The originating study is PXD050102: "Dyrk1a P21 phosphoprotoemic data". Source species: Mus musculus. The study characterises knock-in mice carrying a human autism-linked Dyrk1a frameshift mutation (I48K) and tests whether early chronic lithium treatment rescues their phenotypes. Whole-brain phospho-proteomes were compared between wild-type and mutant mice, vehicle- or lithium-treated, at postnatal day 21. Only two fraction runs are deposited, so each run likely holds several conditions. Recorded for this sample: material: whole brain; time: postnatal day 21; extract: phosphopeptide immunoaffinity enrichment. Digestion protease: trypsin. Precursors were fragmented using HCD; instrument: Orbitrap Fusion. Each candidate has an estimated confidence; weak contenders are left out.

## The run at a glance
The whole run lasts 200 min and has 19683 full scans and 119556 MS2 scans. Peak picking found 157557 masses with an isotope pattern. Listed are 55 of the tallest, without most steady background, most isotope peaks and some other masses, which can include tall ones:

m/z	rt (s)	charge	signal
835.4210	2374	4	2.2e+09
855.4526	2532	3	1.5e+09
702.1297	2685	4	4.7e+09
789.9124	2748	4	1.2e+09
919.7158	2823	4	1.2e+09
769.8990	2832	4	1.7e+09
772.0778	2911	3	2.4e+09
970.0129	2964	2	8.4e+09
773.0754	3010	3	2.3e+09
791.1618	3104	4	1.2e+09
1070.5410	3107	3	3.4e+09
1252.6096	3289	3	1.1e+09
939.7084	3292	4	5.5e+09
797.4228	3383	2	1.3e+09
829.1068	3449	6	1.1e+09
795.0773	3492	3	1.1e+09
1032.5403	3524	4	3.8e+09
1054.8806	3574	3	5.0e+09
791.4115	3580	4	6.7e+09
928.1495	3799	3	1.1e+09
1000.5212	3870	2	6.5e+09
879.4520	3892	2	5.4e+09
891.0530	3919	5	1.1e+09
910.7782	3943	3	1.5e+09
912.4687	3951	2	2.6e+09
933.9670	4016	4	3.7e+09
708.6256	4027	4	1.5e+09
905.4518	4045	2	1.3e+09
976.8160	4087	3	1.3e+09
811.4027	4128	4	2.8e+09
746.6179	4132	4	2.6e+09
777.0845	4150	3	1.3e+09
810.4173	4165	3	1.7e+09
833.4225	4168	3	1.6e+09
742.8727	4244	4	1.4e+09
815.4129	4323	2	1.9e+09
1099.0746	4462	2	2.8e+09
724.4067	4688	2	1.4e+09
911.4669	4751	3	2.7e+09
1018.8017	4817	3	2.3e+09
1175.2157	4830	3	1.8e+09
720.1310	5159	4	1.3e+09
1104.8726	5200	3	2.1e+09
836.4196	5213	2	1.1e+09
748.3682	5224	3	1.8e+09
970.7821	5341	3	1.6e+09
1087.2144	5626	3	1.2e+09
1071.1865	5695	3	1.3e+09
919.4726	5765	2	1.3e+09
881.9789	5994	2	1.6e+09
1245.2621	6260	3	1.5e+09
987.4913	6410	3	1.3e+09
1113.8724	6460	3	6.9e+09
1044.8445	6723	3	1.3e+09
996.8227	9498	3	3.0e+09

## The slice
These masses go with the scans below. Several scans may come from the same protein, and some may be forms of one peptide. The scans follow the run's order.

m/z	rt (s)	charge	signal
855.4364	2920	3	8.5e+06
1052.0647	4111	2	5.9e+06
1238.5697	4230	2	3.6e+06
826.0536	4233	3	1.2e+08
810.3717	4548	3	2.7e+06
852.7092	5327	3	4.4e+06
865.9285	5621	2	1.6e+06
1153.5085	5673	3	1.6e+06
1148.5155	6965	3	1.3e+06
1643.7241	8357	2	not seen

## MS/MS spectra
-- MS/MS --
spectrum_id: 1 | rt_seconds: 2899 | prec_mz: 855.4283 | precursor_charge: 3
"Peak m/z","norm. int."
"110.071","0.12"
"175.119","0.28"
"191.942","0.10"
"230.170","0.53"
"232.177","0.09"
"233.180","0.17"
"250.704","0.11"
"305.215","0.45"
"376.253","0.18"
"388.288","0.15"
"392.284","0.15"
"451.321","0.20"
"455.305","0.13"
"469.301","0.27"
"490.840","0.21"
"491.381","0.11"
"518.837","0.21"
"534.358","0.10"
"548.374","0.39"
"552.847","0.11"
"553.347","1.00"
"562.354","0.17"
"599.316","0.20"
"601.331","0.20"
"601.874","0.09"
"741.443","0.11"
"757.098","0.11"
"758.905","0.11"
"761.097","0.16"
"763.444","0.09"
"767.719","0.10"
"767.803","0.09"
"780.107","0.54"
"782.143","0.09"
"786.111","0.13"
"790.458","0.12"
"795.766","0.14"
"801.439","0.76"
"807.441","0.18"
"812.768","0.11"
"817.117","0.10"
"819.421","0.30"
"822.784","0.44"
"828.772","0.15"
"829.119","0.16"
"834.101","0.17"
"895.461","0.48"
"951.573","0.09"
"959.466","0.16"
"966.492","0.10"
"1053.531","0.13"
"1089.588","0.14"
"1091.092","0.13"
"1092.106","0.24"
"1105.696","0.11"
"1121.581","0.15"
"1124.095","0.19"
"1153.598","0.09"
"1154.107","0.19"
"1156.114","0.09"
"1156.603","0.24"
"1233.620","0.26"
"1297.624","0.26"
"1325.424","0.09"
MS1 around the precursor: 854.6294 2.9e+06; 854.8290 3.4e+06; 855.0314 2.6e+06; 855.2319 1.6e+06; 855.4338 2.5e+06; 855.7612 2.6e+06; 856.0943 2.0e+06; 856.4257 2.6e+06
Ranked matches:
1. (+304.21)-AK(+304.21)EVS(+79.97)PM(+15.99)SAPNM(+15.99)PSIER | 0.98
Source protein: Voltage-dependent R-type calcium channel subunit alpha-1E (Cacna1e, Q61290)
Peak annotations: 175.12 is y1 | 305.22 is intact tag | 376.25 is b1 | 469.30 is b3^2 | 518.84 is b4^2 | 553.35 is b5-H3PO4^2 | 601.33 is y5 | 601.87 is b6-H3PO4^2 | 834.10 is precursor-CH4SO^3 | 895.46 is y8-CH4SO | 959.47 is y8 | 1053.53 is y10-CH4SO | 1105.70 is b5-H3PO4 | 1297.62 is y12-CH4SO

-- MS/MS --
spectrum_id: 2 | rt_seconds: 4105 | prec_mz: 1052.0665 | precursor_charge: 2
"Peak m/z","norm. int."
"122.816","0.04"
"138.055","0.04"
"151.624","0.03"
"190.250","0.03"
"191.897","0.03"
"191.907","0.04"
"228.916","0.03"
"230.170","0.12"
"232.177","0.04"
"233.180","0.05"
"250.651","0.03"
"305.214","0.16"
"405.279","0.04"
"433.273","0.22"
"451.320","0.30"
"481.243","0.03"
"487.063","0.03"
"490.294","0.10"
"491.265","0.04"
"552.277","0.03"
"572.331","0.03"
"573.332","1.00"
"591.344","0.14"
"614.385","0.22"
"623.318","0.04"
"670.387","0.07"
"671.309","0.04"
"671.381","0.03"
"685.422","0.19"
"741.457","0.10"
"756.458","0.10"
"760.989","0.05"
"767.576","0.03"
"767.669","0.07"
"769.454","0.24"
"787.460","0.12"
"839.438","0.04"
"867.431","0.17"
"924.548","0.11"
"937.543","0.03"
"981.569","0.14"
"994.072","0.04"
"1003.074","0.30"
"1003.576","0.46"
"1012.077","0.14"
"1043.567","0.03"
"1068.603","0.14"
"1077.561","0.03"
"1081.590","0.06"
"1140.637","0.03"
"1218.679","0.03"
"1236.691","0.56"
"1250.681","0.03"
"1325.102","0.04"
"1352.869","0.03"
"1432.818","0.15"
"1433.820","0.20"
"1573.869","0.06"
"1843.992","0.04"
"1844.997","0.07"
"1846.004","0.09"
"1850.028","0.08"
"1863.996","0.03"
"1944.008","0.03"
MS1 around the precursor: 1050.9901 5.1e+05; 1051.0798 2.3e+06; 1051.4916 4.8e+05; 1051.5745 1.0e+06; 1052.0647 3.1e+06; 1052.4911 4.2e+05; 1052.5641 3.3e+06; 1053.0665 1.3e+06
Ranked matches:
1. (+304.21)-QGT(+79.97)PVPASGPAAAYK(+304.21) | 0.99
Source protein: Voltage-dependent R-type calcium channel subunit alpha-1E (Cacna1e, Q61290)
Peak annotations: 305.21 is intact tag | 405.28 is a1 | 433.27 is b1 | 451.32 is y1 | 481.24 is PASGPA internal | 490.29 is b2 | 573.33 is b3-H3PO4 | 614.39 is y2 | 670.39 is b4-H3PO4 | 671.31 is b3 | 685.42 is y3 | 756.46 is y4 | 769.45 is b5-H3PO4 | 839.44 is a5 | 867.43 is b5 | 924.55 is y6 | 937.54 is b7-H3PO4 | 981.57 is y7 | 1003.07 is precursor-H3PO4^2 | 1003.58 is precursor-H3PO4^2 isotope | 1068.60 is y8 | 1081.59 is b9-H3PO4 | 1218.68 is y10-H2O | 1236.69 is y10 | 1432.82 is y12 | 1433.82 is y12 isotope

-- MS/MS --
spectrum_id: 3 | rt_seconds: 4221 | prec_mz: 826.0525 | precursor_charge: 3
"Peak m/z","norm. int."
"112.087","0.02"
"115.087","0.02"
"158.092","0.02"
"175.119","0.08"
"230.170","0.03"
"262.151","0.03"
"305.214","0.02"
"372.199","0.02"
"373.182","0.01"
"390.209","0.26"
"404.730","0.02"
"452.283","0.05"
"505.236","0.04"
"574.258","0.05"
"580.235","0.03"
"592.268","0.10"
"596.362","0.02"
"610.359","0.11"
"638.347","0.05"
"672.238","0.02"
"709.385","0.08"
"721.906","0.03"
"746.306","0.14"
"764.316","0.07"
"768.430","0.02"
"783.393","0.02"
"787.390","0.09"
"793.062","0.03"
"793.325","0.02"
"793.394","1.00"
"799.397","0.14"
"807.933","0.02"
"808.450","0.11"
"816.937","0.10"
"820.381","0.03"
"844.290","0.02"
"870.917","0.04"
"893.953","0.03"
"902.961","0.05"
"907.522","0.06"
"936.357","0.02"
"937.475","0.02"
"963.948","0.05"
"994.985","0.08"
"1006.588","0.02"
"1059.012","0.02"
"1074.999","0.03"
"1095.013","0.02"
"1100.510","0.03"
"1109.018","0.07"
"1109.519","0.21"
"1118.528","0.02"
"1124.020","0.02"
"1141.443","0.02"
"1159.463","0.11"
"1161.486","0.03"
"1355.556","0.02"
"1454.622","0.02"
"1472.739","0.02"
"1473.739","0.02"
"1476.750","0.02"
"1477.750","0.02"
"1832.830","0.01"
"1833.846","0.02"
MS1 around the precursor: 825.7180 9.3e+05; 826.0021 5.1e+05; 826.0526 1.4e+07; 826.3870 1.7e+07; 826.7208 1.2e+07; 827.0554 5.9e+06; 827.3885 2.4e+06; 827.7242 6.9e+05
Ranked matches:
1. (+304.21)-FGEAVVVGRPGS(+79.97)GDGDSDQSR | 0.95
Source protein: Voltage-dependent R-type calcium channel subunit alpha-1E (Cacna1e, Q61290)
Peak annotations: 112.09 is imm R-NH3 | 158.09 is y1-NH3 | 175.12 is y1 | 262.15 is y2 | 305.21 is intact tag | 372.20 is y3-H2O | 373.18 is y3-NH3 | 390.21 is y3 | 452.28 is b1 | 505.24 is y4 | 574.26 is y5-H2O | 580.24 is y12-H3PO4^2 | 592.27 is y5 | 610.36 is b9^2 | 638.35 is b3 | 709.39 is b4 | 721.91 is b12-H3PO4^2 | 746.31 is y7-H2O | 764.32 is y7 | 793.39 is precursor-H3PO4^3 | 807.93 is b14-H3PO4^2 | 808.45 is b5 | 820.38 is precursor-NH3^3 | 870.92 is y18-H3PO4^2 | 893.95 is b16-H3PO4^2 | 907.52 is b6 | 936.36 is y9 | 937.48 is b17-H3PO4^2 | 963.95 is y20-H3PO4^2 | 994.99 is b18-H3PO4^2 | 1006.59 is b7 | 1059.01 is b19-H3PO4^2 | 1159.46 is y12-H3PO4

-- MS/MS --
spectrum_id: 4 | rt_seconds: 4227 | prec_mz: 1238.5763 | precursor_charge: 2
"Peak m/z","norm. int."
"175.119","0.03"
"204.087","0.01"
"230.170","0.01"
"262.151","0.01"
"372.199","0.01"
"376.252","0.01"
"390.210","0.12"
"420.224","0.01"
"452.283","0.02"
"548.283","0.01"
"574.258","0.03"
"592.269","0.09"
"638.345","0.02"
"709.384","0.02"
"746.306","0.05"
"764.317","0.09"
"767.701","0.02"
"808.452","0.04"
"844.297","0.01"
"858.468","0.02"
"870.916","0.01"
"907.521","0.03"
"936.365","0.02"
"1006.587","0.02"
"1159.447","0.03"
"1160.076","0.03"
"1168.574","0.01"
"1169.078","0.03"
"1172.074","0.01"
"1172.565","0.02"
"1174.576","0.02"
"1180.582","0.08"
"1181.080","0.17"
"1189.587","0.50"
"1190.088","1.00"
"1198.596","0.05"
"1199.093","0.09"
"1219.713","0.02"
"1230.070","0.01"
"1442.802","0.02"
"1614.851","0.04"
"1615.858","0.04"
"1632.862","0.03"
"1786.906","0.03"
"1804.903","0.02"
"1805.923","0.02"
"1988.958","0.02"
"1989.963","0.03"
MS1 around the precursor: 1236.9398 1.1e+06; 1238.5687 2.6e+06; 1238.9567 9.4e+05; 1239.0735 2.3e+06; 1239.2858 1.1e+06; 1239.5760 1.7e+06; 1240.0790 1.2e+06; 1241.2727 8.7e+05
Same neutral mass as scan 3, in a different charge state and at about the same time. Recurring here: that scan's b6, b7, y1, y2, y3, y5, y7 and y9.
Ranked matches:
1. (+304.21)-FGEAVVVGRPGS(+79.97)GDGDSDQSR | 0.98
Source protein: Voltage-dependent R-type calcium channel subunit alpha-1E (Cacna1e, Q61290)
Peak annotations: 175.12 is y1 | 262.15 is y2 | 372.20 is y3-H2O | 390.21 is y3 | 452.28 is b1 | 574.26 is y5-H2O | 592.27 is y5 | 638.35 is b3 | 709.38 is b4 | 746.31 is y7-H2O | 764.32 is y7 | 808.45 is b5 | 870.92 is y18-H3PO4^2 | 907.52 is b6 | 936.37 is y9 | 1006.59 is b7 | 1189.59 is precursor-H3PO4^2 | 1190.09 is precursor-H3PO4^2 isotope | 1219.71 is b9 | 1230.07 is precursor-NH3^2 | 1442.80 is b12-H3PO4 | 1614.85 is b14-H3PO4 | 1615.86 is b14-H3PO4 isotope | 1786.91 is b16-H3PO4 | 1988.96 is b18-H3PO4 | 1989.96 is b18-H3PO4 isotope

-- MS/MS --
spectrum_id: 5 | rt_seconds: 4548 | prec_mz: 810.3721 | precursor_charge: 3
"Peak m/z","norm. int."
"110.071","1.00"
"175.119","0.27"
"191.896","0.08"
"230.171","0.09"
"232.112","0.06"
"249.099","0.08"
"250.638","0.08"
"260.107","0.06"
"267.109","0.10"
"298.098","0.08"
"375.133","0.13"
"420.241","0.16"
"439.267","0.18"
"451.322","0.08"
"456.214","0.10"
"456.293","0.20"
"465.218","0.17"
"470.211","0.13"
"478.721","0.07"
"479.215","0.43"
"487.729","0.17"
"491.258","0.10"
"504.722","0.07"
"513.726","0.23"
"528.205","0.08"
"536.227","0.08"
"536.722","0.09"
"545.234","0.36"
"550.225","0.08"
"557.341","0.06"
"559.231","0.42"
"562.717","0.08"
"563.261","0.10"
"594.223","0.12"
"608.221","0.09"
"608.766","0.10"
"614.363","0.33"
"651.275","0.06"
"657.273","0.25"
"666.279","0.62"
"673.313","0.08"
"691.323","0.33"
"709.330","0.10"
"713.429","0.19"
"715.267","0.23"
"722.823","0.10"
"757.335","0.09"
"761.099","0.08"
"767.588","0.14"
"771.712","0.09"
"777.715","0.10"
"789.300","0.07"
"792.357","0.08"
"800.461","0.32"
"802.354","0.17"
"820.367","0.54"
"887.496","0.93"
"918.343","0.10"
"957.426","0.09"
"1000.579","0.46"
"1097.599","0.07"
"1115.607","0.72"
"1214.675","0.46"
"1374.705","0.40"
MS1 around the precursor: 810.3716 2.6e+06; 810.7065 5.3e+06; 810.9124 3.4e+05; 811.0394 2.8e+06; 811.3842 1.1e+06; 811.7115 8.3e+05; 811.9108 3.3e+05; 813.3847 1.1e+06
Ranked matches:
1. (+304.21)-DS(+79.97)SDEHC(+57.02)VDISSVGTPLAR | 0.60
2. (+304.21)-DSS(+79.97)DEHC(+57.02)VDISSVGTPLAR | 0.35
Source protein: Voltage-dependent R-type calcium channel subunit alpha-1E (Cacna1e, Q61290)
Peak annotations, taking the likeliest candidate: 110.07 is imm H | 175.12 is y1 | 232.11 is C(+57.02)V-CO internal | 249.10 is EH-H2O internal | 260.11 is C(+57.02)V internal | 267.11 is EH internal | 298.10 is HC(+57.02) internal | 375.13 is C(+57.02)VD internal | 420.24 is b1 | 439.27 is y4-NH3 | 456.29 is y4 | 479.22 is b6-H3PO4^2 | 528.21 is b6^2 | 557.34 is y5 | 559.23 is b7-H3PO4^2 | 608.22 is b7^2 | 608.77 is b8-H3PO4^2 | 614.36 is y6 | 666.28 is b9-H3PO4^2 | 691.32 is b4-H3PO4 | 713.43 is y7 | 715.27 is b9^2 | 722.82 is b10-H3PO4^2 | 777.72 is precursor-H3PO4^3 | 789.30 is b4 | 800.46 is y8 | 820.37 is b5-H3PO4 | 887.50 is y9 | 918.34 is b5 | 957.43 is b6-H3PO4 | 1000.58 is y10 | 1097.60 is y11-H2O | 1115.61 is y11 | 1214.68 is y12 | 1374.71 is y13

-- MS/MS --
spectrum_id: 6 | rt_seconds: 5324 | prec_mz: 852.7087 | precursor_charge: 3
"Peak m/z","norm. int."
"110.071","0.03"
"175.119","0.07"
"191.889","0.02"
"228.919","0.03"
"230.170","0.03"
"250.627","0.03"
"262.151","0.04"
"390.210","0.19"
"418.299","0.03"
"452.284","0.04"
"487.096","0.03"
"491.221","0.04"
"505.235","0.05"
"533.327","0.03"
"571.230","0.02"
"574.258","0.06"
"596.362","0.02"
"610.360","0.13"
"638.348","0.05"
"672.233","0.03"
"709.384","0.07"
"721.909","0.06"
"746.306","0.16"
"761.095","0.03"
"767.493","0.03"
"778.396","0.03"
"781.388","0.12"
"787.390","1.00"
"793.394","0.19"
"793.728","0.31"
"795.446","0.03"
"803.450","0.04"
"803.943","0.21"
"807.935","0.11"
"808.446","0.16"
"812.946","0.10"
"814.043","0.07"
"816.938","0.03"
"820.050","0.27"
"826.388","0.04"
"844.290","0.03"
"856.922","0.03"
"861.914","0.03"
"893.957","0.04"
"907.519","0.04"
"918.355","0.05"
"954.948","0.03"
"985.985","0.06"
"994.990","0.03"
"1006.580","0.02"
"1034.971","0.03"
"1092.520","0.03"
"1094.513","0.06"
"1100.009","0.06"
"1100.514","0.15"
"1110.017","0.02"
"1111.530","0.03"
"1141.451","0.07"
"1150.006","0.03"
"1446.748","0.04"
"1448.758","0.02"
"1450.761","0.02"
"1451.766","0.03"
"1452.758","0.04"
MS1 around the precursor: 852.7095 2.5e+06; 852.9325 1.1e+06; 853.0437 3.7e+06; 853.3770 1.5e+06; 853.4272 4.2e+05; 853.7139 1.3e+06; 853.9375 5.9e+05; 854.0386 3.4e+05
Relative to scan 4, the neutral mass is about 79.97 Da heavier. The peaks in common include scan 4's b3, b4, b5, b6, b7, y1, y2 and y3. Shifted by that mass: scan 4's y5 to 672.23, y7 to 844.29.
Ranked matches:
1. (+304.21)-FGEAVVVGRPGS(+79.97)GDGDS(+79.97)DQSR | 0.99
Source protein: Voltage-dependent R-type calcium channel subunit alpha-1E (Cacna1e, Q61290)
Peak annotations: 175.12 is y1 | 262.15 is y2 | 390.21 is y3 | 452.28 is b1 | 505.24 is y4 | 574.26 is y5-H3PO4 | 610.36 is b9^2 | 638.35 is b3 | 672.23 is y5 | 709.38 is b4 | 721.91 is b12-H3PO4^2 | 746.31 is y7-H3PO4 | 807.94 is b14-H3PO4^2 | 808.45 is b5 | 820.05 is precursor-H3PO4^3 | 844.29 is y7 | 856.92 is b14^2 | 893.96 is b16-H3PO4^2 | 907.52 is b6 | 918.36 is y9-H3PO4 | 1006.58 is b7 | 1034.97 is b18-H3PO4^2

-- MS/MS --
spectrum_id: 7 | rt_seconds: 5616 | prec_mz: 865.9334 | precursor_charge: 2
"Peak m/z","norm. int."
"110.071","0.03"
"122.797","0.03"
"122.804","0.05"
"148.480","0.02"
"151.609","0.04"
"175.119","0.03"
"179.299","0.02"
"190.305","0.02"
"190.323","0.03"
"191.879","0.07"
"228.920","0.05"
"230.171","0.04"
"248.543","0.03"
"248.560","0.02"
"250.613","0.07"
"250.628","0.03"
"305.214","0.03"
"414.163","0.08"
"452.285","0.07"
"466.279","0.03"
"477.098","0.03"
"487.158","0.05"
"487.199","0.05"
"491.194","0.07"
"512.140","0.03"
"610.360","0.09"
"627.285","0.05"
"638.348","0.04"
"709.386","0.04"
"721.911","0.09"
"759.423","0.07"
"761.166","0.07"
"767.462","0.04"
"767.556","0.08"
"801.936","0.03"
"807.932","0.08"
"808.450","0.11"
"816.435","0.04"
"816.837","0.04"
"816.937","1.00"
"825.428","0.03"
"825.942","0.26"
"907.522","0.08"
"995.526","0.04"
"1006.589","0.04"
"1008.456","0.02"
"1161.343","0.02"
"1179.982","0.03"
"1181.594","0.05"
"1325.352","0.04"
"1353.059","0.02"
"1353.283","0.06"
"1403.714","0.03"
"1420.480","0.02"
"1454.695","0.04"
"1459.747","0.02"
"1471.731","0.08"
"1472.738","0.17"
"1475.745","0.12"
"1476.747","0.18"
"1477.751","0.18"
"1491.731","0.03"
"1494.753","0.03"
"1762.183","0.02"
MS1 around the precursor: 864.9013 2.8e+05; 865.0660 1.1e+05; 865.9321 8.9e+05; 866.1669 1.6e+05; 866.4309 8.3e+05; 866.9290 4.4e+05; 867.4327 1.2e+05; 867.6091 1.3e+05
Relative to scan 3, this peptide measures about 745.28 Da lighter. Recurring here: that scan's b1, b3, b4, b5, b6, b7 and b9^2.
Ranked matches:
1. (+304.21)-FGEAVVVGRPGS(+79.97)GD | 0.99
Source protein: Voltage-dependent R-type calcium channel subunit alpha-1E (Cacna1e, Q61290)
Peak annotations: 305.21 is intact tag | 414.16 is y5-H3PO4 | 452.29 is b1 | 512.14 is y5 | 610.36 is b9^2 | 627.29 is y7-H3PO4 | 638.35 is b3 | 709.39 is b4 | 721.91 is b12-H3PO4^2 | 808.45 is b5 | 816.94 is precursor-H3PO4^2 | 825.43 is y9-H3PO4 | 907.52 is b6 | 995.53 is y11-H3PO4 | 1006.59 is b7 | 1181.59 is y13-H3PO4

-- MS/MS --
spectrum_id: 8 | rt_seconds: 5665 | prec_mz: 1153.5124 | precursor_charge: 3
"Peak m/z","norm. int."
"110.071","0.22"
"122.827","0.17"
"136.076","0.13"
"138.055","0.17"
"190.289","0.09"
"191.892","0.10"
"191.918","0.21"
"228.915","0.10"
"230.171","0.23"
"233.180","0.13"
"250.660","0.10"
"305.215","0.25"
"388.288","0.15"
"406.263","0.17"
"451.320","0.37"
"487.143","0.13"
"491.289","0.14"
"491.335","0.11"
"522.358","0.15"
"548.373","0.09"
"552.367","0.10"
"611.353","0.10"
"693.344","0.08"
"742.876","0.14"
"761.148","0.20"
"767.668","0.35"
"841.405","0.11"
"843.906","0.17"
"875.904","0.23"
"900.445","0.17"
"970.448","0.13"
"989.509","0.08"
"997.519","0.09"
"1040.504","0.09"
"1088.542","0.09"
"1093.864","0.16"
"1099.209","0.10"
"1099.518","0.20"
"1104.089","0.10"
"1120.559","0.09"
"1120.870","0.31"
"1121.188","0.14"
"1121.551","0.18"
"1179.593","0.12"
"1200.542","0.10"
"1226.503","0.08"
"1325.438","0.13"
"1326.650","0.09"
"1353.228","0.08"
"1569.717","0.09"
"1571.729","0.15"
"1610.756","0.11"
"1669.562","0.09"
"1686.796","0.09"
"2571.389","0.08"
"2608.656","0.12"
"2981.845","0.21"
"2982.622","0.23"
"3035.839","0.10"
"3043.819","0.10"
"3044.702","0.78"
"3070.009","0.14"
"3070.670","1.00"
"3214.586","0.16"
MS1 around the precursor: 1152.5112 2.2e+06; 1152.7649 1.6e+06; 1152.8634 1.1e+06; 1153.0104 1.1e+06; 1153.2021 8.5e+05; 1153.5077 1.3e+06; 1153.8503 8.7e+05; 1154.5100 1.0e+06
Ranked matches:
1. (+304.21)-RGGPGPGMM(+15.99)C(+57.02)GAVSDLLS(+79.97)DTEEDDK(+304.21)C(+57.02) | 0.50
2. (+304.21)-RGGPGPGM(+15.99)MC(+57.02)GAVSDLLS(+79.97)DTEEDDK(+304.21)C(+57.02) | 0.10
Source protein: a variant or close relative of Voltage-dependent R-type calcium channel subunit alpha-1E (Cacna1e, Q61290), if the peptide is right
Peak annotations, taking the likeliest candidate: 305.22 is intact tag | 611.35 is y2 | 841.41 is y4 | 875.90 is b15^2 | 970.45 is y5 | 997.52 is b8-NH3 | 1200.54 is y7 | 1610.76 is y11-H3PO4 | 1686.80 is b15-CH4SO

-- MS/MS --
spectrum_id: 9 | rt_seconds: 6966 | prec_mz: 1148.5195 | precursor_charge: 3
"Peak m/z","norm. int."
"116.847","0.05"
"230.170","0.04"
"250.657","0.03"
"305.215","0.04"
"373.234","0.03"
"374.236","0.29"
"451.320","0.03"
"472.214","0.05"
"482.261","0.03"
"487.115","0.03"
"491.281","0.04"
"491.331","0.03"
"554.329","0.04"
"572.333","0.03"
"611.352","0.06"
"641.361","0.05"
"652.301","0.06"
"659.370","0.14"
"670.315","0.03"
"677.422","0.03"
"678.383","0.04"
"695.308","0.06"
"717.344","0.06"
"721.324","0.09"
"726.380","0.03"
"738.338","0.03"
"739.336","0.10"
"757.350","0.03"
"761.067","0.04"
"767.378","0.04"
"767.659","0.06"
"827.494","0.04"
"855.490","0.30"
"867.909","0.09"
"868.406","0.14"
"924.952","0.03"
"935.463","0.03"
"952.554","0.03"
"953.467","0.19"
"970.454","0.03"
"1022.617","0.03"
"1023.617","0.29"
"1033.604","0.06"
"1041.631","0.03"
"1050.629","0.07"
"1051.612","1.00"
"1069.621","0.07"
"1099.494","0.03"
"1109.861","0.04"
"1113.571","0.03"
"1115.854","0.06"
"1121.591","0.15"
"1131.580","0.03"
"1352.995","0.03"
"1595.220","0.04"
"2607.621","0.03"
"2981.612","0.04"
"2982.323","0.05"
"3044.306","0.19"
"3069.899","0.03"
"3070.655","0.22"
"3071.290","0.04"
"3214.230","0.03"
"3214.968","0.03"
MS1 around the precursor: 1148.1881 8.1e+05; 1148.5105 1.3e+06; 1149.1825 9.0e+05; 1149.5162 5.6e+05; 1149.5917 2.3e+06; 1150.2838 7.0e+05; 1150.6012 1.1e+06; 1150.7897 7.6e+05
Ranked matches:
1. (+304.21)-RGGPGPGMMC(+57.02)GAVSDLLS(+79.97)DTEEDDK(+304.21)C(+57.02) picked at isotope +1 | 0.40
2. (+304.21)-RGGPGPGMMC(+57.02)GAVSDLLSDT(+79.97)EEDDK(+304.21)C(+57.02) picked at isotope +1 | 0.15
Source protein: a variant or close relative of Voltage-dependent R-type calcium channel subunit alpha-1E (Cacna1e, Q61290), if the peptide is right
Peak annotations, taking the likeliest candidate: 305.22 is intact tag | 611.35 is y2 | 717.34 is b12^2 | 726.38 is y3 | 867.91 is b15^2 | 868.41 is b15^2 isotope | 970.45 is y5 | 1099.49 is y6

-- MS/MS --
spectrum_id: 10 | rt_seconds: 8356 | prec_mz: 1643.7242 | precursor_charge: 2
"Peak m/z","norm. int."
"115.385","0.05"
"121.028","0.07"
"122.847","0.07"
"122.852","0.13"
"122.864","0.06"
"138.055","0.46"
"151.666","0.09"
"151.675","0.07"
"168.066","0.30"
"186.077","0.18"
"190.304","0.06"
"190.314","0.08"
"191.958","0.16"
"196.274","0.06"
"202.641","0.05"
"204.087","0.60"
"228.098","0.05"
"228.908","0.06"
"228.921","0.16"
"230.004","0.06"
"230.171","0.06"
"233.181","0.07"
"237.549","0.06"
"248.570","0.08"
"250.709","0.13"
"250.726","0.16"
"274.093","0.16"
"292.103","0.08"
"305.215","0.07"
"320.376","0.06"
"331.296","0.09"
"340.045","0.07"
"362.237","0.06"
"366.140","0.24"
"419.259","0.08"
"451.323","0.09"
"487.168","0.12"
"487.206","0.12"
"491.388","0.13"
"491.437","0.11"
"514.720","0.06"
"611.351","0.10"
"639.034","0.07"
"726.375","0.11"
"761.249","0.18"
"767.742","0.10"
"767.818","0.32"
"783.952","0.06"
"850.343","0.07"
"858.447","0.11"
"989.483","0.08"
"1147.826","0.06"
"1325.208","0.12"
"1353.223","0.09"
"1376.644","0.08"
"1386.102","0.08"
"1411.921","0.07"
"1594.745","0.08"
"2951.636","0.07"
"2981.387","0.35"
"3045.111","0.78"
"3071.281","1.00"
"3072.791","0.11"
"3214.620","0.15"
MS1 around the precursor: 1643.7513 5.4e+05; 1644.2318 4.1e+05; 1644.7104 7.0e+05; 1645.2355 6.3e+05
Ranked matches:
1. (+304.21)-GGPGPGMMC(+57.02)GAVS(+79.97)DLLSDTEEDDK(+304.21)C(+57.02) | 0.45
2. (+304.21)-GGPGPGMMC(+57.02)GAVSDLLS(+79.97)DTEEDDK(+304.21)C(+57.02) | 0.35
3. (+304.21)-GGPGPGMMC(+57.02)GAVSDLLSDT(+79.97)EEDDK(+304.21)C(+57.02) | 0.10
Source protein: a variant or close relative of Voltage-dependent R-type calcium channel subunit alpha-1E (Cacna1e, Q61290)
Peak annotations, taking the likeliest candidate: 305.22 is intact tag | 362.24 is b1 | 419.26 is b2 | 611.35 is y2 | 726.38 is y3 | 858.45 is b7 | 989.48 is b8 | 1376.64 is b12 | 1594.75 is precursor-H3PO4^2

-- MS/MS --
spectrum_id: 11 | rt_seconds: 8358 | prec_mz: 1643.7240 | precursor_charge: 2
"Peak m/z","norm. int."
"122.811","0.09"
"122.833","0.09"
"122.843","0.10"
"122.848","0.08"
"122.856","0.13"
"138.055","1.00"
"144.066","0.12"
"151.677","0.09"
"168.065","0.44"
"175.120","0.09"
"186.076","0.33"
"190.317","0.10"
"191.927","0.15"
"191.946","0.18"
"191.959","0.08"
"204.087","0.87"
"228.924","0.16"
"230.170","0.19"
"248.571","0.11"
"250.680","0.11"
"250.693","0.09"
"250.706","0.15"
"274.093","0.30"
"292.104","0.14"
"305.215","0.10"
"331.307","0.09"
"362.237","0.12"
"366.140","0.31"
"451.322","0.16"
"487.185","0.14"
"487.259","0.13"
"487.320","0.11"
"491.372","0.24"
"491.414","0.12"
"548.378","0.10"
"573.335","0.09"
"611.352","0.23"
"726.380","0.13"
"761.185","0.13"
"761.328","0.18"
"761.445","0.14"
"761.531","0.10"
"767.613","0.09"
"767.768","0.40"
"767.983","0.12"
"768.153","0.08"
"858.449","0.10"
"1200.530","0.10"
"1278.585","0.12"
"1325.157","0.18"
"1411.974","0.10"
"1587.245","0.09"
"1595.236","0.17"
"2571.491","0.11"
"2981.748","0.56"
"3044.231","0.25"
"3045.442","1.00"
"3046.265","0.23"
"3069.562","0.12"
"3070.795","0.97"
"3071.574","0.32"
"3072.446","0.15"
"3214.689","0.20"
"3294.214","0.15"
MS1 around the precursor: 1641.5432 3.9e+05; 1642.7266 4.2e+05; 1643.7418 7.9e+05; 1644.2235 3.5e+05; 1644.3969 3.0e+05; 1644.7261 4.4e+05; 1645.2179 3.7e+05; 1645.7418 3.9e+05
Ranked matches:
1. (+304.21)-GGPGPGMMC(+57.02)GAVS(+79.97)DLLSDTEEDDK(+304.21)C(+57.02) | 0.70
2. (+304.21)-GGPGPGMMC(+57.02)GAVSDLLS(+79.97)DTEEDDK(+304.21)C(+57.02) | 0.20
Source protein: a variant or close relative of Voltage-dependent R-type calcium channel subunit alpha-1E (Cacna1e, Q61290)
Peak annotations, taking the likeliest candidate: 305.22 is intact tag | 362.24 is b1 | 573.34 is b4 | 611.35 is y2 | 726.38 is y3 | 858.45 is b7

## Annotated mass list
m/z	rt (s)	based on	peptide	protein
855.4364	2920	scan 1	(+304.21)-AK(+304.21)EVS(+79.97)PM(+15.99)SAPNM(+15.99)PSIER	Cacna1e
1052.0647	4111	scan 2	(+304.21)-QGT(+79.97)PVPASGPAAAYK(+304.21)	Cacna1e
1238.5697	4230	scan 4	(+304.21)-FGEAVVVGRPGS(+79.97)GDGDSDQSR	Cacna1e
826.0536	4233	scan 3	(+304.21)-FGEAVVVGRPGS(+79.97)GDGDSDQSR	Cacna1e
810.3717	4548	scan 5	(+304.21)-DS(+79.97)SDEHC(+57.02)VDISSVGTPLAR (site uncertain)	Cacna1e
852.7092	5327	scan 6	(+304.21)-FGEAVVVGRPGS(+79.97)GDGDS(+79.97)DQSR	Cacna1e
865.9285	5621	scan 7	(+304.21)-FGEAVVVGRPGS(+79.97)GD	Cacna1e
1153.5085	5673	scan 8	(+304.21)-RGGPGPGMM(+15.99)C(+57.02)GAVSDLLS(+79.97)DTEEDDK(+304.21)C(+57.02) (only a guess)	a variant or close relative of Cacna1e, if the peptide is right
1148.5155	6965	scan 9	(+304.21)-RGGPGPGMMC(+57.02)GAVSDLLS(+79.97)DTEEDDK(+304.21)C(+57.02) picked at isotope +1 (only a guess)	a variant or close relative of Cacna1e, if the peptide is right
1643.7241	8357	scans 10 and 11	(+304.21)-GGPGPGMMC(+57.02)GAVS(+79.97)DLLSDTEEDDK(+304.21)C(+57.02) (site uncertain)	a variant or close relative of Cacna1e

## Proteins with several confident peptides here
- Scans 1, 2, 3, 4, 5, 6, 7, 10 and 11: 6 peptides of Voltage-dependent R-type calcium channel subunit alpha-1E (Cacna1e, Q61290) or of its close relatives. Scans 8 and 9 may belong here too.